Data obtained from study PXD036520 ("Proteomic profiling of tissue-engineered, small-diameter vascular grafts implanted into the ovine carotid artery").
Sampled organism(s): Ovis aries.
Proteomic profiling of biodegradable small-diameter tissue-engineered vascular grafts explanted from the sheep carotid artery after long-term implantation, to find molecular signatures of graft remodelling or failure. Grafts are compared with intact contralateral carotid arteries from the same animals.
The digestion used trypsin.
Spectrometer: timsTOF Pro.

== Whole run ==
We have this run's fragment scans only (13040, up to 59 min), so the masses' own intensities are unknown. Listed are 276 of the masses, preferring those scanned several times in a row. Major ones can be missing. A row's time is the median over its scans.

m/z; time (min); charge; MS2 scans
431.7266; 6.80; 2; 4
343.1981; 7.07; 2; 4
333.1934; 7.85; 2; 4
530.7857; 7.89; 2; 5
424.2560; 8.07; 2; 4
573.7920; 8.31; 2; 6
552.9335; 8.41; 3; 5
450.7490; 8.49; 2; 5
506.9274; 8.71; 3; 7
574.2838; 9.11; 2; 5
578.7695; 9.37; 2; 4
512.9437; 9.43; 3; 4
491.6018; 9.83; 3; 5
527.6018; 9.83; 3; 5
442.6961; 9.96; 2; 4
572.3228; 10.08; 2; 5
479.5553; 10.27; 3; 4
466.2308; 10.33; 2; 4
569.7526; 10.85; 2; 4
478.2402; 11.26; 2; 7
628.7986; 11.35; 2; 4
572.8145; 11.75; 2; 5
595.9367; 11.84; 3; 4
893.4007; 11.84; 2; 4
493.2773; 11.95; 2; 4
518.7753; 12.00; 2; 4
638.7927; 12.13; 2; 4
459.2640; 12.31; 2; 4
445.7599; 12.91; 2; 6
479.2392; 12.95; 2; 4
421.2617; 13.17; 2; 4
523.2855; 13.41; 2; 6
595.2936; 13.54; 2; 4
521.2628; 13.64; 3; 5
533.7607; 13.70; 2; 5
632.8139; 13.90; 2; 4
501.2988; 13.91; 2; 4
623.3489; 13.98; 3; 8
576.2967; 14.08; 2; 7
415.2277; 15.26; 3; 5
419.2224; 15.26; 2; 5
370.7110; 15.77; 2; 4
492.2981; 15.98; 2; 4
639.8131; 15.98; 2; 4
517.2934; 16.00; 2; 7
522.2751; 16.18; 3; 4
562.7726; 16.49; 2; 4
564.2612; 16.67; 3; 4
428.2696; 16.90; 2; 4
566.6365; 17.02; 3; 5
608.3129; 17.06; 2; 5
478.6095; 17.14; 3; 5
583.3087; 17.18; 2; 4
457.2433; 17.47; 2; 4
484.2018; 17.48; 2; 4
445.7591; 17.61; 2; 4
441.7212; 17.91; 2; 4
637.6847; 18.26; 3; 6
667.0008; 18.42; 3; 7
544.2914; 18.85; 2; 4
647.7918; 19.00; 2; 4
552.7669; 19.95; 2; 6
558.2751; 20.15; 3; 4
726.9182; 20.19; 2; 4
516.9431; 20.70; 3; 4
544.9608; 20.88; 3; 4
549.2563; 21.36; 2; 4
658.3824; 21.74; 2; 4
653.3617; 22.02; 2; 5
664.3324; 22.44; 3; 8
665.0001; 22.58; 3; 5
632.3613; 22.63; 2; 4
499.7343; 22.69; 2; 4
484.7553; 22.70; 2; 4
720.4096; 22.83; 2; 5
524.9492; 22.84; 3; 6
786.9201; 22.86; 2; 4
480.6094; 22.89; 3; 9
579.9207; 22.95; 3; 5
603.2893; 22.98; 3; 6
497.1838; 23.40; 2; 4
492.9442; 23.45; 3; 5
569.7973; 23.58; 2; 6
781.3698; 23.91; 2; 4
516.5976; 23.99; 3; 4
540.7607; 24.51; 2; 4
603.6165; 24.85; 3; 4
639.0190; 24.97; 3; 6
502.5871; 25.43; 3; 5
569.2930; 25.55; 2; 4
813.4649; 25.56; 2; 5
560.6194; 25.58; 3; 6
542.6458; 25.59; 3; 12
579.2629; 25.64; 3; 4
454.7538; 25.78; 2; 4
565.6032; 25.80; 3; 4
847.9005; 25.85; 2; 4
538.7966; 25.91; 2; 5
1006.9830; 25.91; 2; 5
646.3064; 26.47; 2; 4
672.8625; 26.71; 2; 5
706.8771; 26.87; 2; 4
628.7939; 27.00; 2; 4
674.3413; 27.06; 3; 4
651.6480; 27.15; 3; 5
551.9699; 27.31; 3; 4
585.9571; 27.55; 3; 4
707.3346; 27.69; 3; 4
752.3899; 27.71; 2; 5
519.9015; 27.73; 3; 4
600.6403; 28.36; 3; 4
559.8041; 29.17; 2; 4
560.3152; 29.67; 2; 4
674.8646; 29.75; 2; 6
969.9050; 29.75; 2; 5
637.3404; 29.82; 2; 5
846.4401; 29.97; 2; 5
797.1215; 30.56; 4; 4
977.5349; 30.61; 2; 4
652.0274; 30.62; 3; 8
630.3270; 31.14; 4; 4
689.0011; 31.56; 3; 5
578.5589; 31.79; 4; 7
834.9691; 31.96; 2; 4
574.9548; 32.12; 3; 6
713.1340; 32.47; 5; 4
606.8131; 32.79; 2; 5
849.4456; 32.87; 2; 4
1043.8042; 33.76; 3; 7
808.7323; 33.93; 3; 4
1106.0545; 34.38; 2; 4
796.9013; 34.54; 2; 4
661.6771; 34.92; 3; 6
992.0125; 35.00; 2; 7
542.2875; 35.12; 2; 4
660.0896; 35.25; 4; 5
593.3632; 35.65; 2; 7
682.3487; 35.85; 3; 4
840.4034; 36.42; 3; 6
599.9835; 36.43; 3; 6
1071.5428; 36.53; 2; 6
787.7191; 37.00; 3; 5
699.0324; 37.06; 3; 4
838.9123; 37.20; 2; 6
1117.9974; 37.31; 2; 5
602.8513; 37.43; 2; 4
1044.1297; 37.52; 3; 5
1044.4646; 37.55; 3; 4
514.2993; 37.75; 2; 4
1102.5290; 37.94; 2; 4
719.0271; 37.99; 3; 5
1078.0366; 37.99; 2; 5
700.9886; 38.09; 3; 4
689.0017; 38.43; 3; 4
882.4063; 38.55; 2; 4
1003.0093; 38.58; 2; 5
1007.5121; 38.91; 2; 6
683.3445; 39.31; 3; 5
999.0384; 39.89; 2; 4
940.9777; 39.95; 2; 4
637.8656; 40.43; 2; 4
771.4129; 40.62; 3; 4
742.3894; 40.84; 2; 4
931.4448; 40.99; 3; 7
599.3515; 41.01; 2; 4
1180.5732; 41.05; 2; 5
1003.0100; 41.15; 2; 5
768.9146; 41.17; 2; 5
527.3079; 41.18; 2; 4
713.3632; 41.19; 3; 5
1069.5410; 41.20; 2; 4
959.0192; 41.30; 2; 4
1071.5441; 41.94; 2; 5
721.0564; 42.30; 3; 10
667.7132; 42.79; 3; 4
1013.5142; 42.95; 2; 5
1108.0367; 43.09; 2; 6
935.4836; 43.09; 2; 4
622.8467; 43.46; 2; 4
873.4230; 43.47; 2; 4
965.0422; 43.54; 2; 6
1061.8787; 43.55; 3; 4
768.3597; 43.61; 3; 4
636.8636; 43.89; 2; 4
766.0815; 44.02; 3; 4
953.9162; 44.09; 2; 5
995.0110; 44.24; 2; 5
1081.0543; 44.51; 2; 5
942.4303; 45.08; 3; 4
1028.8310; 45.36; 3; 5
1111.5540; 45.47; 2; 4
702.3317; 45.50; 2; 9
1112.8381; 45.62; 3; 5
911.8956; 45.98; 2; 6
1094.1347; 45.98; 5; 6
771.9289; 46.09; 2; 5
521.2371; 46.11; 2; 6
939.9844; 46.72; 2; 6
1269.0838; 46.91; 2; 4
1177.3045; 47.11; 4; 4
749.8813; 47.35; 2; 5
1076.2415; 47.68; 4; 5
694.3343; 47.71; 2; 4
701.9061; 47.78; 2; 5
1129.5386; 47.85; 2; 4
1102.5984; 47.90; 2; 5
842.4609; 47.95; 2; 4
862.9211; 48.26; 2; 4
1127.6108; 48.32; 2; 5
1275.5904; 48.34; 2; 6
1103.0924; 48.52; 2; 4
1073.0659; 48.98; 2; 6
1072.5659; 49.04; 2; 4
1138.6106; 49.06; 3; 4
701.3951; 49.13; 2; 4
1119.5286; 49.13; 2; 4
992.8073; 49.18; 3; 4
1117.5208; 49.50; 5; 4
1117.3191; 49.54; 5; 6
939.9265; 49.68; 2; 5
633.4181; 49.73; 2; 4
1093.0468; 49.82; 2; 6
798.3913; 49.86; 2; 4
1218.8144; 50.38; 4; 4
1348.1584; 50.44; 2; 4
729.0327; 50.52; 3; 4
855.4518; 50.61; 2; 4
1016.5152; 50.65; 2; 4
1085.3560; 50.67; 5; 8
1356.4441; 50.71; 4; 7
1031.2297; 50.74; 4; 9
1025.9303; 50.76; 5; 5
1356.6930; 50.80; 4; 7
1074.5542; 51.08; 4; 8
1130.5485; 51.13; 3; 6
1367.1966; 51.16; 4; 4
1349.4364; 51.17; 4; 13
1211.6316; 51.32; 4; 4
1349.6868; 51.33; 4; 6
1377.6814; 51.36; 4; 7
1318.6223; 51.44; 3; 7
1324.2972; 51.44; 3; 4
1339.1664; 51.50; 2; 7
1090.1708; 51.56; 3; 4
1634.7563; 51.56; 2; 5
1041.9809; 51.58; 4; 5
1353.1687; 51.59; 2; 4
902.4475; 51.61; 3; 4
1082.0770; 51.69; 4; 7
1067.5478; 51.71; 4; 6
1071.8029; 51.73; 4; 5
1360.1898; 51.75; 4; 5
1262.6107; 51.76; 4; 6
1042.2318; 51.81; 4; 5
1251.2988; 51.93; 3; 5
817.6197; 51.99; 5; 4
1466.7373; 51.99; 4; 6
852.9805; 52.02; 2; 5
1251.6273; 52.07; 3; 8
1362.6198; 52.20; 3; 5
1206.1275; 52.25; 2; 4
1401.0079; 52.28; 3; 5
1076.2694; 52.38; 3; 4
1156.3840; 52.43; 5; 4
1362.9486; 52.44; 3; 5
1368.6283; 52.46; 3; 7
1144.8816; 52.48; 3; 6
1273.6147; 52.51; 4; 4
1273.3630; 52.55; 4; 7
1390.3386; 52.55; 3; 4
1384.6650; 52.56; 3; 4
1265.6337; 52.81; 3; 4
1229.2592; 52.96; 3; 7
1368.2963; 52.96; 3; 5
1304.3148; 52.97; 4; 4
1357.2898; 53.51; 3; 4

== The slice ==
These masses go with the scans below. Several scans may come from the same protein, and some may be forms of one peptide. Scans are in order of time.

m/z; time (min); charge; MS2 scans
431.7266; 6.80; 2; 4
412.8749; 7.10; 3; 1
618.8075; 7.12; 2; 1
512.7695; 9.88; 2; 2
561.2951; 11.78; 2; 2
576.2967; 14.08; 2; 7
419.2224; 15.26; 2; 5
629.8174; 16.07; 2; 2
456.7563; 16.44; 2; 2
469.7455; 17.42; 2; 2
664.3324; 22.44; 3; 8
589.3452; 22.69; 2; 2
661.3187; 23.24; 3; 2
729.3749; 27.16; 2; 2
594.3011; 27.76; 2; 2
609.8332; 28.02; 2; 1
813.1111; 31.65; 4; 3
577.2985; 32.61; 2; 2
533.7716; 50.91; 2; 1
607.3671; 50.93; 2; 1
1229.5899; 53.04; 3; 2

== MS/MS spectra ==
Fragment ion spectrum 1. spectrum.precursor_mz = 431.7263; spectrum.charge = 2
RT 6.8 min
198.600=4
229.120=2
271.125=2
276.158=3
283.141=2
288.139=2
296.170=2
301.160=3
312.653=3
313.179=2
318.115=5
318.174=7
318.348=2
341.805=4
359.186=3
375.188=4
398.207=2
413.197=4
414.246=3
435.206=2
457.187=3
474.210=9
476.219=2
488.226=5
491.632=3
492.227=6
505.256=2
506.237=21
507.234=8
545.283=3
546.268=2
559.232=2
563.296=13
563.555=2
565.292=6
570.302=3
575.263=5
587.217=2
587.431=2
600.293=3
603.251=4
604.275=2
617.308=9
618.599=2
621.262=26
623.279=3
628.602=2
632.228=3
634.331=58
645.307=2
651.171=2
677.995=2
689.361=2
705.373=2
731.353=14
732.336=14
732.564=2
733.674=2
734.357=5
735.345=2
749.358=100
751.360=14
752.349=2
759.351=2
What each peak is:
m/z 276.16: y2
m/z 563.30: y4
m/z 634.33: y5
m/z 749.36: y6
m/z 375.19: y6 2+
m/z 229.12: b2
m/z 414.25: y3-H2O
m/z 545.28: y4-H2O
m/z 546.27: y4-NH3
m/z 617.31: y5-NH3
m/z 731.35: y6-H2O
m/z 732.34: y6-NH3
m/z 318.12: internal-DAM
m/z 359.19: internal-AMR
m/z 474.21: internal-DAMR
m/z 488.23: internal-AMRE
Sequence: IDAMREK
Assignment confidence: good
Competing matches: -
Source protein: Albumin (ALB, P14639)

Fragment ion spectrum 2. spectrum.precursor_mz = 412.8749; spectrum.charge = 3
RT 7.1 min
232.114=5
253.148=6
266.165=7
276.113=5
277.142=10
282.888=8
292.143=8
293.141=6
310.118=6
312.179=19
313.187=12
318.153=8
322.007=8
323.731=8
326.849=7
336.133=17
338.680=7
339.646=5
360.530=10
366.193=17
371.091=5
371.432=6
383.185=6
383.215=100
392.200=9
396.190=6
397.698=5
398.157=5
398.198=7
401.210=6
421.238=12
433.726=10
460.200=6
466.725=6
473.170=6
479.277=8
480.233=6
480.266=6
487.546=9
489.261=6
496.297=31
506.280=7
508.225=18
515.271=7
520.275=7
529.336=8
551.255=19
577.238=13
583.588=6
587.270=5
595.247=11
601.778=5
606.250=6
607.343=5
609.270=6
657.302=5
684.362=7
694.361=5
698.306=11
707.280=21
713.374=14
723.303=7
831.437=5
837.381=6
What each peak is:
m/z 312.18: y2
m/z 383.22: y3
m/z 496.30: y4
m/z 489.26: y8 2+
m/z 366.19: y3-NH3
m/z 479.28: y4-NH3
m/z 607.34: y5-H2O
m/z 694.36: y6-H2O
m/z 480.27: y8-H2O 2+
m/z 508.23: b4-NH3
m/z 595.25: b5-NH3
m/z 723.30: b6-H2O
m/z 837.38: b7-NH3
Sequence: (+43.01)-DTHKSEIAHR
Assignment confidence: speculative
Competing matches: DTHK(+43.01)SEIAHR [speculative]
Source protein: Albumin (ALB, P14639), if the peptide is right

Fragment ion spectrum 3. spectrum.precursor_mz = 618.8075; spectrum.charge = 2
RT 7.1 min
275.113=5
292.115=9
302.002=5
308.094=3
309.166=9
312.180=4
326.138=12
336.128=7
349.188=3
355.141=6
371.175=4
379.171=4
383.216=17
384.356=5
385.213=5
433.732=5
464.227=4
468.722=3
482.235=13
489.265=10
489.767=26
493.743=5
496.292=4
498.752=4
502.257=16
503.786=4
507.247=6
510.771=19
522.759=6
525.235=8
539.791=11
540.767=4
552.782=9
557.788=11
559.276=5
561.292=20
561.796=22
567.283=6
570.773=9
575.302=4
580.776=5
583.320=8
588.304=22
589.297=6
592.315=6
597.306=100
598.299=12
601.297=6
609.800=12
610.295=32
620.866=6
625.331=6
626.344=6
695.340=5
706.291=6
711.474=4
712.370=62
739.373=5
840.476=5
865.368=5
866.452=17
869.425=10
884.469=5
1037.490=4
What each peak is:
m/z 312.18: y2
m/z 383.22: y3
m/z 496.29: y4
m/z 625.33: y5
m/z 712.37: y6
m/z 510.77: y8 2+
m/z 561.29: y9 2+
m/z 525.24: b4
m/z 695.34: y6-NH3
m/z 866.45: y7-NH3
m/z 433.73: y7-NH3 2+
m/z 502.26: y8-NH3 2+
m/z 552.78: y9-NH3 2+
m/z 336.13: b3-H2O
m/z 609.80: prec-H2O 2+
m/z 610.30: prec-NH3 2+
m/z 561.80: y9 2+ isotope
Sequence: DTHK(+43.01)SEIAHR
Assignment confidence: fair
Competing matches: (+43.01)-DTHKSEIAHR [speculative]
Source protein: Albumin (ALB, P14639)

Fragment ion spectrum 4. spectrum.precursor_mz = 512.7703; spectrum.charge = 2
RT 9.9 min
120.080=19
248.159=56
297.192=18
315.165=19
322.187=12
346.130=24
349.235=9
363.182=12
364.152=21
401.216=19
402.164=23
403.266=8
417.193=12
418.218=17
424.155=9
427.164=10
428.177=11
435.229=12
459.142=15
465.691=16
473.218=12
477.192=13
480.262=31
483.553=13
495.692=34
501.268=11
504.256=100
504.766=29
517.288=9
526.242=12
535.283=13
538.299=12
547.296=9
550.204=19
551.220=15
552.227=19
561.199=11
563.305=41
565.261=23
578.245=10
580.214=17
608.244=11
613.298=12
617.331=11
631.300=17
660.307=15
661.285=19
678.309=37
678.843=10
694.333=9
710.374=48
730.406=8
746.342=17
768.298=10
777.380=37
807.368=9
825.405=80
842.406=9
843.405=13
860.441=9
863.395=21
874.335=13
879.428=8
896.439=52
What each peak is:
m/z 248.16: y2
m/z 563.31: y5
m/z 710.37: y6
m/z 825.41: y7
m/z 896.44: y8
m/z 315.17: b3
m/z 678.31: b6
m/z 777.38: b7
m/z 660.31: b6-H2O
m/z 661.29: b6-NH3
m/z 504.26: prec-NH3 2+
m/z 364.15: internal-DFT
m/z 120.08: Imm-F
Sequence: KADFTDVTK
Assignment confidence: firm
Competing matches: -
Source protein: Albumin (ALB, P14639)

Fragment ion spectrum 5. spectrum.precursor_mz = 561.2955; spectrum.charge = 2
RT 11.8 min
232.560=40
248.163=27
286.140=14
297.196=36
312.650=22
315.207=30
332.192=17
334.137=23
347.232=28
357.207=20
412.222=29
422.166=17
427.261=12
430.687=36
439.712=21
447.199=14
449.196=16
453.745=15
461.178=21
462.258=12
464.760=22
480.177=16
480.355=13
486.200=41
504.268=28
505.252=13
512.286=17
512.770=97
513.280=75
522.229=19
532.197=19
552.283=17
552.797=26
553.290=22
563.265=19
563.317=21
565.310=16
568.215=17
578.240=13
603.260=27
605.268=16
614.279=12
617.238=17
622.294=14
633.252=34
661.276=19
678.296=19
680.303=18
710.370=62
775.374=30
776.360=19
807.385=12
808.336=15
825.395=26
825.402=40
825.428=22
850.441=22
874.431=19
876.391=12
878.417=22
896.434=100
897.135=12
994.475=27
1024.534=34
Compared with scan 4, the neutral mass is about 97.05 Da heavier. Shared peaks include that scan's y2, y6, y7 and y8. Shifted by that mass: that scan's b3 to 412.22 (b4 here), b6 to 775.37 (b7 here), b7 to 874.43 (b8 here).
What each peak is:
m/z 248.16: y2
m/z 347.23: y3
m/z 462.26: y4
m/z 710.37: y6
m/z 825.40: y7
m/z 896.43: y8
m/z 1024.53: y9
m/z 512.77: y9 2+
m/z 297.20: b3
m/z 412.22: b4
m/z 775.37: b7
m/z 874.43: b8
m/z 807.39: y7-H2O
m/z 878.42: y8-H2O
m/z 439.71: y8-H2O 2+
m/z 552.28: prec-H2O 2+
Sequence: PKADFTDVTK
Assignment confidence: firm
Competing matches: -
Source protein: Albumin (ALB, P14639)

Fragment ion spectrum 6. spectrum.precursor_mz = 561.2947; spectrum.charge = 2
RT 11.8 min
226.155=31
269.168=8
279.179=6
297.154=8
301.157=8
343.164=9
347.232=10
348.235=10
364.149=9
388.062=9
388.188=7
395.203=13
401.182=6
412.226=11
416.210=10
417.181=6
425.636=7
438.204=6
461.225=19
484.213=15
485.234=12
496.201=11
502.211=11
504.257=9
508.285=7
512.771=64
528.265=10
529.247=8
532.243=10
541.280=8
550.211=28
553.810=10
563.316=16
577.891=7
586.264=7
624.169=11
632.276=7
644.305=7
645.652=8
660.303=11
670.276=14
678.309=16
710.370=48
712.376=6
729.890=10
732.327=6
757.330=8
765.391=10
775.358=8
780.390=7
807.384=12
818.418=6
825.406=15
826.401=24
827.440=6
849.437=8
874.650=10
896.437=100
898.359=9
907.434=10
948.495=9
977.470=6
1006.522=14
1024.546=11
Same precursor as scan 5 and at about the same time. The peaks in common include that scan's b4, b7, y3, y6, y7, y8, y9 and y9 2+.
What each peak is:
m/z 347.23: y3
m/z 563.32: y5
m/z 710.37: y6
m/z 825.41: y7
m/z 896.44: y8
m/z 1024.55: y9
m/z 512.77: y9 2+
m/z 226.16: b2
m/z 412.23: b4
m/z 775.36: b7
m/z 388.19: b7 2+
m/z 807.38: y7-H2O
m/z 1006.52: y9-H2O
m/z 504.26: y9-NH3 2+
m/z 279.18: b3-H2O
m/z 541.28: b5-H2O
Sequence: PKADFTDVTK
Assignment confidence: firm
Competing matches: -
Source protein: Albumin (ALB, P14639)

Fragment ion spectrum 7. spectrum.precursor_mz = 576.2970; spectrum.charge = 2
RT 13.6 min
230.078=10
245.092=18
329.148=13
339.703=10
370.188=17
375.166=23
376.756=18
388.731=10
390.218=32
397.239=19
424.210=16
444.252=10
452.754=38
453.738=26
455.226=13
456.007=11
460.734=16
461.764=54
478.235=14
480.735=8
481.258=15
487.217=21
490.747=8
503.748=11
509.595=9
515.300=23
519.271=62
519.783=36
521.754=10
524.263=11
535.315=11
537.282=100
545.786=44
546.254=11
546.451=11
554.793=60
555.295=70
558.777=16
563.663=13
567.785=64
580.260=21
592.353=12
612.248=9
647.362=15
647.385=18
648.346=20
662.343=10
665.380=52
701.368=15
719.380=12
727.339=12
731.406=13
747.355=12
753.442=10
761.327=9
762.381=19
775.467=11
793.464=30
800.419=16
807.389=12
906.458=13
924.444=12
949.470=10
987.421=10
What each peak is:
m/z 390.22: y3
m/z 537.28: y4
m/z 665.38: y5
m/z 793.46: y6
m/z 397.24: y6 2+
m/z 461.76: y7 2+
m/z 519.27: y8 2+
m/z 230.08: b2
m/z 487.22: b4
m/z 762.38: b6
m/z 648.35: y5-NH3
m/z 388.73: y6-NH3 2+
m/z 452.75: y7-H2O 2+
m/z 567.79: prec-NH3 2+
Sequence: (+43.01)-ADEKKFWGK
Assignment confidence: good
Competing matches: -
Source protein: Albumin (ALB, P14639)

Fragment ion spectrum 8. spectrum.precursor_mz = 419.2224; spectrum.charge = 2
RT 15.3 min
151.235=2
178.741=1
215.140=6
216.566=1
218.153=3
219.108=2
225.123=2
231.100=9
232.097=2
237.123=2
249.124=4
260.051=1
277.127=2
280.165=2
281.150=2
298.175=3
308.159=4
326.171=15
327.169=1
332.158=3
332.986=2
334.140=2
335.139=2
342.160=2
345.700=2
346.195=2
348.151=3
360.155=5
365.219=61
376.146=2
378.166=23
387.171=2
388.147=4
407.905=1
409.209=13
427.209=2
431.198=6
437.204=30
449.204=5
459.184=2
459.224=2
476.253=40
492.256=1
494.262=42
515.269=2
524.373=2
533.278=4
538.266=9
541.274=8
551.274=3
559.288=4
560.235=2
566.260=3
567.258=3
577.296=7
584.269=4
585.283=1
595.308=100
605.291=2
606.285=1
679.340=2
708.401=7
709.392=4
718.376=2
What each peak is:
m/z 218.15: y2
m/z 365.22: y3
m/z 494.26: y4
m/z 595.31: y5
m/z 708.40: y6
m/z 476.25: y4-H2O
m/z 577.30: y5-H2O
m/z 345.70: y6-H2O 2+
m/z 225.12: b2-H2O
m/z 326.17: b3-H2O
m/z 215.14: a2
m/z 231.10: internal-TE
m/z 360.16: internal-TEF-H2O
m/z 378.17: internal-TEF
m/z 449.20: internal-TEFA
Sequence: ELTEFAK
Assignment confidence: firm
Competing matches: -
Source protein: Albumin (ALB, P14639)

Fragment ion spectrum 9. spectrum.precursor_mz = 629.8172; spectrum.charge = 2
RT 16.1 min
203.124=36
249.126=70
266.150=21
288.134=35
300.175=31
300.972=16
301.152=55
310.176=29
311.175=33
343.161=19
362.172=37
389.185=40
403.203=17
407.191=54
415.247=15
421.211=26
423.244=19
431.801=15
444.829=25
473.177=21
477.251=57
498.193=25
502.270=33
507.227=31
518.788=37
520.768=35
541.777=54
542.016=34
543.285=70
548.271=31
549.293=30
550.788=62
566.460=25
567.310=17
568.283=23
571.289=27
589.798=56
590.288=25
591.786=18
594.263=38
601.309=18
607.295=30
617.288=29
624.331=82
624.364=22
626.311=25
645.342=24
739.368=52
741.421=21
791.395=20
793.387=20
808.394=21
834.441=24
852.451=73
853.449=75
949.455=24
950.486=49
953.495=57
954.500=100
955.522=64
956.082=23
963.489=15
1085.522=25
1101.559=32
What each peak is:
m/z 310.18: y2
m/z 567.31: y4
m/z 624.33: y5
m/z 739.37: y6
m/z 852.45: y7
m/z 953.50: y8
m/z 477.25: y8 2+
m/z 550.79: y9 2+
m/z 601.31: y10 2+
m/z 407.19: b4
m/z 949.46: b9
m/z 421.21: y3-H2O
m/z 549.29: y4-H2O
m/z 834.44: y7-H2O
m/z 541.78: y9-H2O 2+
m/z 288.13: b3-H2O
m/z 389.19: b4-H2O
m/z 502.27: b5-H2O
m/z 617.29: b6-H2O
m/z 301.15: internal-DGK
m/z 853.45: y7 isotope
Sequence: GTFTLDGKEYK
Assignment confidence: firm
Competing matches: -
Source protein: Galactose mutarotase (GALM, A0AC11DLY0)

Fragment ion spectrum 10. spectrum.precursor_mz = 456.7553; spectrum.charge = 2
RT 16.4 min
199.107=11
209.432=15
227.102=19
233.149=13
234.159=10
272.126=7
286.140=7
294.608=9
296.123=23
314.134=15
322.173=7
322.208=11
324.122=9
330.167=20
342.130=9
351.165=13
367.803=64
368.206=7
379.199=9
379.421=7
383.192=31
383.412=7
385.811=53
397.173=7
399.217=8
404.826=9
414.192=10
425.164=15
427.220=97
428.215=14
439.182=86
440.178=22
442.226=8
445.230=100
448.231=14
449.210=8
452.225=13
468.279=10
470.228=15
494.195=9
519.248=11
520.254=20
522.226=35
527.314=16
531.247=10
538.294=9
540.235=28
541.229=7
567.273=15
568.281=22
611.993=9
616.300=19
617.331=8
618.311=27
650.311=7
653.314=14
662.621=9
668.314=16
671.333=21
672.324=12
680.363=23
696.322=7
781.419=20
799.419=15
What each peak is:
m/z 233.15: y2
m/z 445.23: y4
m/z 671.33: y6
m/z 799.42: y7
m/z 468.28: b4
m/z 680.36: b6
m/z 781.42: b7
m/z 330.17: y3-H2O
m/z 427.22: y4-H2O
m/z 653.31: y6-H2O
m/z 296.12: internal-PDT-H2O
m/z 314.13: internal-PDT
m/z 342.13: internal-EPD
m/z 439.18: internal-PEPD
m/z 540.24: internal-PEPDT
Sequence: LKPEPDTL
Assignment confidence: good
Competing matches: -
Source protein: Albumin (ALB, P14639)

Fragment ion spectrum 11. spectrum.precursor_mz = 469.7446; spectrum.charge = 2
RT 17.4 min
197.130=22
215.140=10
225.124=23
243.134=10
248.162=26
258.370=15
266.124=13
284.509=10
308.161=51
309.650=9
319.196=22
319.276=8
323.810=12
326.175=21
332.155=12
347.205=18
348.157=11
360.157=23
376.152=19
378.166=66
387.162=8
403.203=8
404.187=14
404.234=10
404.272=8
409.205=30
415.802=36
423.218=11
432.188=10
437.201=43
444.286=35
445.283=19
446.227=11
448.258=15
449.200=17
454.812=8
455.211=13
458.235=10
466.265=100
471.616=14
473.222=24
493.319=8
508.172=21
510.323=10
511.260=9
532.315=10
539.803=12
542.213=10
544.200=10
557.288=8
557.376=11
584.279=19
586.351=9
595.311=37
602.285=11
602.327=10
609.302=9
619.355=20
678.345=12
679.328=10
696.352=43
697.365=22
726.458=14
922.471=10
Against scan 8, the neutral mass is about 101.04 Da heavier. Shifted by that mass: that scan's y2 to 319.20 (y3 here), y3 to 466.27 (y4 here), y4 to 595.31 (y5 here), y5 to 696.35 (y6 here).
What each peak is:
m/z 248.16: y2
m/z 319.20: y3
m/z 466.27: y4
m/z 595.31: y5
m/z 696.35: y6
m/z 243.13: b2
m/z 473.22: b4
m/z 448.26: y4-H2O
m/z 678.35: y6-H2O
m/z 679.33: y6-NH3
m/z 225.12: b2-H2O
m/z 326.18: b3-H2O
m/z 455.21: b4-H2O
m/z 602.29: b5-H2O
m/z 215.14: a2
m/z 347.21: internal-FAK
m/z 348.16: internal-EFA
m/z 360.16: internal-TEF-H2O
m/z 378.17: internal-TEF
m/z 449.20: internal-TEFA
Sequence: ELTEFAKT
Assignment confidence: firm
Competing matches: -
Source protein: Albumin (ALB, P14639)

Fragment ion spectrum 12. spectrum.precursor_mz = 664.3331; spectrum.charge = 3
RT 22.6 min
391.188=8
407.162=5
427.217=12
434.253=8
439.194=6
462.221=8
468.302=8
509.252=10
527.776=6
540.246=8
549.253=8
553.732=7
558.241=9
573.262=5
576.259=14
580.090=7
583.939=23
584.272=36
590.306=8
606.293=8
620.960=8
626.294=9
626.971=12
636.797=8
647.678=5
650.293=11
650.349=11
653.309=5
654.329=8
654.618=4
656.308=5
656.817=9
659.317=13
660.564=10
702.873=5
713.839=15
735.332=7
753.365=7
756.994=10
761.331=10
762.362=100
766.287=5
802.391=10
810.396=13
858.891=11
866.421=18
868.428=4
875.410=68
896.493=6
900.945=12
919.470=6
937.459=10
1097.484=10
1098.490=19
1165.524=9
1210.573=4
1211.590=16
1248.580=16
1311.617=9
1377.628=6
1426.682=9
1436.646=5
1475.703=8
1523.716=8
What each peak is:
m/z 391.19: y3
m/z 462.22: y4
m/z 590.31: y5
m/z 866.42: y7
m/z 937.46: y8
m/z 1097.48: y9
m/z 549.25: y9 2+
m/z 1210.57: y10
m/z 1311.62: y11
m/z 656.31: y11 2+
m/z 713.84: y12 2+
m/z 1523.72: y13
m/z 762.36: y13 2+
m/z 875.41: y15 2+
m/z 583.94: y15 3+
m/z 527.78: b9 2+
m/z 919.47: y8-H2O
m/z 540.25: y9-H2O 2+
m/z 753.37: y13-H2O 2+
m/z 427.22: internal-PDTL
m/z 584.27: y15 3+ isotope
Sequence: LKPEPDTLC(+57.02)AEFKADEK
Assignment confidence: firm
Competing matches: -
Source protein: Albumin (ALB, P14639)

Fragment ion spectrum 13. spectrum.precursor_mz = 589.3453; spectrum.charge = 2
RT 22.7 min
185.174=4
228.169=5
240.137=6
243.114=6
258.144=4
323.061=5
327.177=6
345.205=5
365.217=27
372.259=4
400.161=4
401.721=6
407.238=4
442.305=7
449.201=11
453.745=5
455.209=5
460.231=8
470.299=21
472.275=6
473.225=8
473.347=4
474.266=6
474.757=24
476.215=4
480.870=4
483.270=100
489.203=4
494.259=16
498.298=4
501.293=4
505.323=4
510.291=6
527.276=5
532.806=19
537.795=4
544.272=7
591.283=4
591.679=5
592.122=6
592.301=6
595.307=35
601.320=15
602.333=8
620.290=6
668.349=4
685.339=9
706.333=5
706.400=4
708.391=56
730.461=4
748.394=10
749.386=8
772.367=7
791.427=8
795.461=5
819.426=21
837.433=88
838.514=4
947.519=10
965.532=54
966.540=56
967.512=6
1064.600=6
Against scan 8, this peptide measures about 340.25 Da heavier. The peaks in common include that scan's y3, y4, y5 and y6.
What each peak is:
m/z 365.22: y3
m/z 494.26: y4
m/z 595.31: y5
m/z 708.39: y6
m/z 837.43: y7
m/z 965.53: y8
m/z 483.27: y8 2+
m/z 1064.60: y9
m/z 532.81: y9 2+
m/z 470.30: b4
m/z 407.24: b7 2+
m/z 819.43: y7-H2O
m/z 947.52: y8-H2O
m/z 474.27: y8-H2O 2+
m/z 474.76: y8-NH3 2+
m/z 795.46: b7-H2O
m/z 228.17: internal-VK
m/z 258.14: internal-KE
m/z 449.20: internal-TEFA
m/z 472.28: internal-KELT
m/z 473.23: internal-ELTE
m/z 966.54: y8 isotope
Sequence: LVKELTEFAK
Assignment confidence: firm
Competing matches: -
Source protein: Albumin (ALB, P14639)

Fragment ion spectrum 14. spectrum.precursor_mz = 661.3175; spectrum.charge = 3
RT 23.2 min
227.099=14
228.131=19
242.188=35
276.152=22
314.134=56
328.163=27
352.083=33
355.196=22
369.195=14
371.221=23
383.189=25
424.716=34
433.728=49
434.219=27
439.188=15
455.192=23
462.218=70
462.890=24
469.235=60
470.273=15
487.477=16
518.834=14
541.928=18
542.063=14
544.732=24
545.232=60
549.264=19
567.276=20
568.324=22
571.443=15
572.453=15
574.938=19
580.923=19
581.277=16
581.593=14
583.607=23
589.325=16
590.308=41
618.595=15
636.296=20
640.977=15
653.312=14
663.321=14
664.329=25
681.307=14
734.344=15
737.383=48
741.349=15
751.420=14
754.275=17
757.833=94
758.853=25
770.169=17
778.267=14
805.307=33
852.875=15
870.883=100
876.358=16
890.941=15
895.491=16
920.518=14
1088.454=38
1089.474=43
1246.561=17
Against scan 12, the neutral mass is about 9.05 Da lighter. Shared peaks include scan 12's y4 and y5. Shifted by that mass, divided by the ion's charge: scan 12's y9 to 1088.45, y9 2+ to 544.73, y13 2+ to 757.83, y15 2+ to 870.88, y15 3+ to 580.92.
What each peak is:
m/z 276.15: y2
m/z 462.22: y4
m/z 590.31: y5
m/z 737.38: y6
m/z 369.20: y6 2+
m/z 469.24: y8 2+
m/z 1088.45: y9
m/z 544.73: y9 2+
m/z 757.83: y13 2+
m/z 870.88: y15 2+
m/z 580.92: y15 3+
m/z 242.19: b2
m/z 424.72: y7-H2O 2+
m/z 314.13: internal-PDT
m/z 352.08: internal-C(+47.98)AE
m/z 355.20: internal-KPE
m/z 653.31: internal-PEPDTL
Sequence: LKPEPDTLC(+47.98)AEFKADEK
Assignment confidence: good
Competing matches: -
Source protein: Albumin (ALB, P14639)

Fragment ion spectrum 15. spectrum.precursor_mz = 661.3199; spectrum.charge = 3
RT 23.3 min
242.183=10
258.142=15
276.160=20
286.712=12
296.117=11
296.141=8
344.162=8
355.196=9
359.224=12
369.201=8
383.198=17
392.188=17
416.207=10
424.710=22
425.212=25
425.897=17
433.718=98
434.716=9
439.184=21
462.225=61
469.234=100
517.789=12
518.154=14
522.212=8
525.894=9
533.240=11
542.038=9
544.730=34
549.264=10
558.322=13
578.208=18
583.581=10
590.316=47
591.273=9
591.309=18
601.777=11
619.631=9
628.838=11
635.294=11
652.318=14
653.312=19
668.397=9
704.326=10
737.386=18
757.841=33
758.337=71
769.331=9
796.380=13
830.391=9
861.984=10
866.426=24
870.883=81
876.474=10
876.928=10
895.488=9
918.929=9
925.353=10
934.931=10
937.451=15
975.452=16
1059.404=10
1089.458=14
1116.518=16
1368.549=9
Same precursor as scan 14 and at about the same time. The peaks in common include that scan's y4, y5, y6, y6 2+, y8 2+, y9 2+, y13 2+ and y15 2+.
What each peak is:
m/z 276.16: y2
m/z 462.23: y4
m/z 590.32: y5
m/z 737.39: y6
m/z 369.20: y6 2+
m/z 866.43: y7
m/z 433.72: y7 2+
m/z 937.45: y8
m/z 469.23: y8 2+
m/z 544.73: y9 2+
m/z 757.84: y13 2+
m/z 870.88: y15 2+
m/z 934.93: y16 2+
m/z 242.18: b2
m/z 1116.52: b10
m/z 796.38: b14 2+
m/z 258.14: y2-H2O
m/z 424.71: y7-H2O 2+
m/z 876.47: b8-H2O
m/z 355.20: internal-KPE
m/z 439.18: internal-PEPD
m/z 653.31: internal-PEPDTL
Sequence: LKPEPDTLC(+47.98)AEFKADEK
Assignment confidence: good
Competing matches: -
Source protein: Albumin (ALB, P14639)

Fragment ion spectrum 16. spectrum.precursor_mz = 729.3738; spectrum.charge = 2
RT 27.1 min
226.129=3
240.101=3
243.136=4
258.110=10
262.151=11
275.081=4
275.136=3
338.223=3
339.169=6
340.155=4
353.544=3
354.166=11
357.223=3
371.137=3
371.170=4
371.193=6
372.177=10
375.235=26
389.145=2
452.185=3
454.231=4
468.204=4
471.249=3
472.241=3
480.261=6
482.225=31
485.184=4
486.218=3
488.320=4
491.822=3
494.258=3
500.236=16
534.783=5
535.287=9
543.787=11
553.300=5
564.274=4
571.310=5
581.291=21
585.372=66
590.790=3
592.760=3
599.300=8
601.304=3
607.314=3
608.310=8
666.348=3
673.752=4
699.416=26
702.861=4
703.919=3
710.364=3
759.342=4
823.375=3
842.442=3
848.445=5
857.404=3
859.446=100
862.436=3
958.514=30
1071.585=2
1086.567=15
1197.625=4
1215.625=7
What each peak is:
m/z 262.15: y2
m/z 375.24: y3
m/z 488.32: y4
m/z 585.37: y5
m/z 699.42: y6
m/z 859.45: y7
m/z 958.51: y8
m/z 1086.57: y9
m/z 543.79: y9 2+
m/z 1215.63: y10
m/z 608.31: y10 2+
m/z 243.14: b2
m/z 372.18: b3
m/z 500.24: b4
m/z 599.30: b5
m/z 759.34: b6
m/z 357.22: y3-H2O
m/z 471.25: y8-NH3 2+
m/z 534.78: y9-H2O 2+
m/z 354.17: b3-H2O
m/z 482.23: b4-H2O
m/z 581.29: b5-H2O
m/z 472.24: a4
m/z 571.31: a5
m/z 258.11: internal-EQ
m/z 275.08: internal-C(+57.02)N
m/z 371.19: internal-LEQ
Sequence: ELEQVC(+57.02)NPIISR
Assignment confidence: firm
Competing matches: -
Source protein: Heat shock 70 kDa protein (HSP70, A0A5A4U680)

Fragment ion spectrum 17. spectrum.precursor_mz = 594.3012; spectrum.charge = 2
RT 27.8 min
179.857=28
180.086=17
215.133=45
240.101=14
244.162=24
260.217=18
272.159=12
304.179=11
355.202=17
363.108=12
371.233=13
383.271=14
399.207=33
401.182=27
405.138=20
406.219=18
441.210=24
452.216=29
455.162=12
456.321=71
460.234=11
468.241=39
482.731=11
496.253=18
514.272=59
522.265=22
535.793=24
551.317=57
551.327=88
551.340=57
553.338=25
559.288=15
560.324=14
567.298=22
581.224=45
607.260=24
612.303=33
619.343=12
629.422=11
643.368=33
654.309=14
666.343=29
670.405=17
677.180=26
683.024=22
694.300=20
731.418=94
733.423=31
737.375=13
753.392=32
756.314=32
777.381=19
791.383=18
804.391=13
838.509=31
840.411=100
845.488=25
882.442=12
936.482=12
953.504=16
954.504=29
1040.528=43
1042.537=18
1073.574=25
What each peak is:
m/z 551.32: y4
m/z 666.34: y5
m/z 753.39: y6
m/z 840.41: y7
m/z 953.50: y8
m/z 1040.53: y9
m/z 522.27: b5
m/z 371.23: y3-NH3
m/z 936.48: y8-NH3
m/z 468.24: y8-H2O 2+
Sequence: FSISSN(+0.98)YQLK
Assignment confidence: firm
Competing matches: -
Source protein: Uncharacterized protein (A0AC11BDH1)

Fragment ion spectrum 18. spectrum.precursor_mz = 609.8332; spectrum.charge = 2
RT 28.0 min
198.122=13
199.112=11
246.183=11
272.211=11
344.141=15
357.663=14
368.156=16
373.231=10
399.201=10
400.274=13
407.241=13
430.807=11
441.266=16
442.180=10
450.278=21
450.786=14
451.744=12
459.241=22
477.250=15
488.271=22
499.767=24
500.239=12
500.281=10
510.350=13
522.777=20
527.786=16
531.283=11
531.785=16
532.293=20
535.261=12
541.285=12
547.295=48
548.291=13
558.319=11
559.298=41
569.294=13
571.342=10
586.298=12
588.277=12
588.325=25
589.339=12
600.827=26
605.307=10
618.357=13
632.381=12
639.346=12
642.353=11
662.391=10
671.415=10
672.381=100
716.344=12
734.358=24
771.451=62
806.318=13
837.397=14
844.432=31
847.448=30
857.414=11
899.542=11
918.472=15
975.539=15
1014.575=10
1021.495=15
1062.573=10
What each peak is:
m/z 559.30: y4
m/z 672.38: y5
m/z 771.45: y6
m/z 899.54: y7
m/z 450.28: y7 2+
m/z 1014.58: y8
m/z 547.30: b5
m/z 522.78: b9 2+
m/z 541.29: y4-H2O
m/z 441.27: y7-H2O 2+
m/z 642.35: b6-H2O
m/z 600.83: prec-H2O 2+
Sequence: GFDKVLWTPR
Assignment confidence: firm
Competing matches: -
Source protein: Galactose mutarotase (GALM, A0AC11DLY0)

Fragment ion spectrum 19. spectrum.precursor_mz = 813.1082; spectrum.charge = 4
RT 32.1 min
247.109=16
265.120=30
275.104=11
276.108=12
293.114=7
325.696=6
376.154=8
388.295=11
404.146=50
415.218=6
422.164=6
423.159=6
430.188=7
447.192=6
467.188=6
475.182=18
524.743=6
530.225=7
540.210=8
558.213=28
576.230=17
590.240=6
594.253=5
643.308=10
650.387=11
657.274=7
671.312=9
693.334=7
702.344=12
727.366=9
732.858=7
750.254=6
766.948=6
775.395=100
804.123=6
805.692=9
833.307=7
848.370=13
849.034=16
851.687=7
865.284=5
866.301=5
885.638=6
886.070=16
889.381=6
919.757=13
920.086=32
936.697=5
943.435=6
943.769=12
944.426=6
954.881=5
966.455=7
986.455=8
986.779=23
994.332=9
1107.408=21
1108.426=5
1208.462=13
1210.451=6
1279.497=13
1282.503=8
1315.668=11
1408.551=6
What each peak is:
m/z 388.30: y3
m/z 650.39: y5
m/z 325.70: y5 2+
m/z 1315.67: y11
m/z 775.40: y13 2+
m/z 848.37: y21 3+
m/z 886.07: y22 3+
m/z 919.76: y23 3+
m/z 943.44: y24 3+
m/z 986.46: y25 3+
m/z 293.11: b2
m/z 422.16: b3
m/z 275.10: b2-H2O
m/z 404.15: b3-H2O
m/z 475.18: b4-H2O
m/z 576.23: b5-H2O
m/z 265.12: a2
m/z 415.22: internal-EATL
m/z 920.09: y23 3+ isotope
m/z 943.77: y24 3+ isotope
Sequence: EYEATLEDC(+57.02)C(+57.02)AKDDPHAC(+57.02)YATVFDKLK
Assignment confidence: good
Competing matches: -
Source protein: a variant or close relative of Albumin (ALB, P14639)

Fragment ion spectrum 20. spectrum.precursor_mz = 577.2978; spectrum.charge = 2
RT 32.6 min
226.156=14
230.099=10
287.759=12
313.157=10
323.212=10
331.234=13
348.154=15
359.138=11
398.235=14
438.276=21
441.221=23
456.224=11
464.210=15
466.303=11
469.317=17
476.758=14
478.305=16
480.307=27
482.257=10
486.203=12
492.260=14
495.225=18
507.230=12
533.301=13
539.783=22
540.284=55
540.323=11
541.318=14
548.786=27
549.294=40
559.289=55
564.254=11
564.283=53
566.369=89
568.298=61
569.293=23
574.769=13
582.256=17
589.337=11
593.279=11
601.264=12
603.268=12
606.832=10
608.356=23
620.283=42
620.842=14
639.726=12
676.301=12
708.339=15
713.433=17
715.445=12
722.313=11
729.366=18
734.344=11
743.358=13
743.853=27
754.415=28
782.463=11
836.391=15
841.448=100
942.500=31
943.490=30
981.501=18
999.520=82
What each peak is:
m/z 331.23: y3
m/z 478.31: y4
m/z 754.42: y6
m/z 841.45: y7
m/z 942.50: y8
m/z 999.52: y9
m/z 548.79: y10 2+
m/z 313.16: b4
m/z 676.30: b7
m/z 589.34: y5-H2O
m/z 981.50: y9-H2O
m/z 539.78: y10-H2O 2+
m/z 540.28: y10-NH3 2+
m/z 568.30: prec-H2O 2+
m/z 495.23: internal-FEFA
Sequence: GPGTSFEFALK
Assignment confidence: firm
Competing matches: -
Source protein: Parkinson disease protein 7 homolog (JEQ12_003743, A0A6P3E8Q6)

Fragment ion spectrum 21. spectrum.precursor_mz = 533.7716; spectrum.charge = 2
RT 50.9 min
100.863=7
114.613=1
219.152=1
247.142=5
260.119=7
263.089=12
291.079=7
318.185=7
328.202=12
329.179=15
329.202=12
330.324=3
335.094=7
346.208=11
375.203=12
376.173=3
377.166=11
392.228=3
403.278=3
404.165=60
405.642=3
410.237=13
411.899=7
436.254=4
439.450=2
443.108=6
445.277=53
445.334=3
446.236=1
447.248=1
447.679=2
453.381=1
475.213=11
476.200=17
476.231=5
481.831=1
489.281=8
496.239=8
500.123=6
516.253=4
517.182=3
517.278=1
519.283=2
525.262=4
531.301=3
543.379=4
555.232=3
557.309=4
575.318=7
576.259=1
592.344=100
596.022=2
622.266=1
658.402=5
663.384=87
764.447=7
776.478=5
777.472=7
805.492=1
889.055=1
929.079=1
What each peak is:
m/z 346.21: y3
m/z 445.28: y4
m/z 592.34: y5
m/z 663.38: y6
m/z 776.48: y7
m/z 291.08: b2
m/z 404.17: b3
m/z 622.27: b5
m/z 329.18: y3-NH3
m/z 575.32: y5-NH3
m/z 263.09: a2
m/z 376.17: a3
m/z 525.26: prec-NH3 2+
m/z 375.20: internal-FVQ
Sequence: C(+39.99)FLAFVQAK
Assignment confidence: fair
Competing matches: -
Source protein: C-type lectin domain-containing protein (JEQ12_008548, A0A835ZRB5), if the peptide is right

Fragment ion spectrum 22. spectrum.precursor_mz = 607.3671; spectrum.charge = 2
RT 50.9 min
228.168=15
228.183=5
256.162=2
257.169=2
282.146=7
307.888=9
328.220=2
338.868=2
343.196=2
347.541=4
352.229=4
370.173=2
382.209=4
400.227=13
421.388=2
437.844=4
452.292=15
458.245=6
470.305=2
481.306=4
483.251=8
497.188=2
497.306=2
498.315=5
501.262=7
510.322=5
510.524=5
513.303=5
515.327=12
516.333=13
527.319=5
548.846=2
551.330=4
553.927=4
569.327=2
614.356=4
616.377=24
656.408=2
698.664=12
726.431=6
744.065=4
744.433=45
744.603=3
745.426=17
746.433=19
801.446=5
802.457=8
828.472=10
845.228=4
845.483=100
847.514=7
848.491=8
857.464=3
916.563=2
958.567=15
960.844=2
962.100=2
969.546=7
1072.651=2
What each peak is:
m/z 515.33: y5
m/z 616.38: y6
m/z 744.43: y8
m/z 845.48: y9
m/z 958.57: y10
m/z 256.16: b2
m/z 470.31: b4
m/z 527.32: b5
m/z 726.43: y8-H2O
m/z 452.29: b4-H2O
m/z 228.17: a2
m/z 328.22: internal-LIT
m/z 343.20: internal-ITGA
Sequence: (+43.01)-VLITGATGLLGR
Assignment confidence: good
Competing matches: -
Source protein: Methionine adenosyltransferase 2 subunit beta (JEQ12_017052, A0A836A4E9)

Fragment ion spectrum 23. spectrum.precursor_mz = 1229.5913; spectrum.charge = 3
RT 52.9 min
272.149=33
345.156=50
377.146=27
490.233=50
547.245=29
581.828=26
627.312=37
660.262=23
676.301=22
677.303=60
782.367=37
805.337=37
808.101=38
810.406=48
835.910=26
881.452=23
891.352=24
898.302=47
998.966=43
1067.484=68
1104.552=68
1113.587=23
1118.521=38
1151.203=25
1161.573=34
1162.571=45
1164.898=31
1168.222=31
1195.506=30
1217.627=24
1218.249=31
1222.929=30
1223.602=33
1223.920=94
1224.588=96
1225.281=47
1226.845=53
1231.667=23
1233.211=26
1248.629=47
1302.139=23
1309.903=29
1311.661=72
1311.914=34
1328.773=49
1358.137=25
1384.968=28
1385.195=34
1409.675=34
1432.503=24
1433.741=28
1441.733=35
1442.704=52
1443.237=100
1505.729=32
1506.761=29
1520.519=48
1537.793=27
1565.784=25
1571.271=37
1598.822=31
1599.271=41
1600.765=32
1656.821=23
What each peak is:
m/z 627.31: y5
m/z 782.37: y12 2+
m/z 998.97: y16 2+
m/z 1161.57: y19 2+
m/z 1441.73: y24 2+
m/z 1599.27: y27 2+
m/z 377.15: b3
m/z 490.23: b4
m/z 547.25: b5
m/z 676.30: b6
m/z 805.34: b7
m/z 1195.51: b10
m/z 1302.14: y22-NH3 2+
m/z 1223.60: prec-H2O 3+
m/z 1223.92: prec-NH3 3+
Sequence: FNDLGEEN(+0.98)FQGLVLIAFSQYLQQC(+57.02)PFDEHVK
Assignment confidence: tentative
Competing matches: FNDLGEENFQ(+0.98)GLVLIAFSQYLQQC(+57.02)PFDEHVK [speculative]; FNDLGEENFQGLVLIAFSQYLQQC(+57.02)PFDEHVK with an M+1 precursor [speculative]
Source protein: Albumin (ALB, P14639), if the peptide is right

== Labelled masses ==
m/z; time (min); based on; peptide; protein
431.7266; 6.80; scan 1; IDAMREK; ALB
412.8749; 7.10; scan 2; (+43.01)-DTHKSEIAHR (only a guess); ALB, if the peptide is right
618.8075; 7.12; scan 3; DTHK(+43.01)SEIAHR (site uncertain); ALB
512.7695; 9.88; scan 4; KADFTDVTK; ALB
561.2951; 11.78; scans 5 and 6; PKADFTDVTK; ALB
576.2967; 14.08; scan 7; (+43.01)-ADEKKFWGK; ALB
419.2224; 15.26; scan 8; ELTEFAK; ALB
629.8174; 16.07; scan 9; GTFTLDGKEYK; GALM
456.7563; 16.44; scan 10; LKPEPDTL; ALB
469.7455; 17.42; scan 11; ELTEFAKT; ALB
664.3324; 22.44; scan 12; LKPEPDTLC(+57.02)AEFKADEK; ALB
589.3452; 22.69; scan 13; LVKELTEFAK; ALB
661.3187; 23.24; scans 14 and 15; LKPEPDTLC(+47.98)AEFKADEK; ALB
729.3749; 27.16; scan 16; ELEQVC(+57.02)NPIISR; HSP70
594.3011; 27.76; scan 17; FSISSN(+0.98)YQLK; Uncharacterized protein (A0AC11BDH1)
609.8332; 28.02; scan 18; GFDKVLWTPR; GALM
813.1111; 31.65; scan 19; EYEATLEDC(+57.02)C(+57.02)AKDDPHAC(+57.02)YATVFDKLK; a variant or close relative of ALB
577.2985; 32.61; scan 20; GPGTSFEFALK; Parkinson disease protein 7 homolog (A0A6P3E8Q6)
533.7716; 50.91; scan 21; C(+39.99)FLAFVQAK (uncertain); C-type lectin domain-containing protein (A0A835ZRB5), if the peptide is right
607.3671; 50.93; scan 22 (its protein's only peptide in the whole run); (+43.01)-VLITGATGLLGR; Methionine adenosyltransferase 2 subunit beta (A0A836A4E9) (rests on one peptide)
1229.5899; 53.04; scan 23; FNDLGEEN(+0.98)FQGLVLIAFSQYLQQC(+57.02)PFDEHVK (only a guess); ALB, if the peptide is right

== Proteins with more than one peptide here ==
- Scans 1, 3, 4, 5, 6, 7, 8, 10, 11, 12, 13, 14, 15 and 19: 11 peptides of Albumin (ALB, P14639) or of its close relatives. Scans 2 and 23 may belong here too.
- Scans 9 and 18: 2 peptides of Galactose mutarotase (GALM, A0AC11DLY0). These scans cover residues 86-96 and 112-121 of its 362 residues.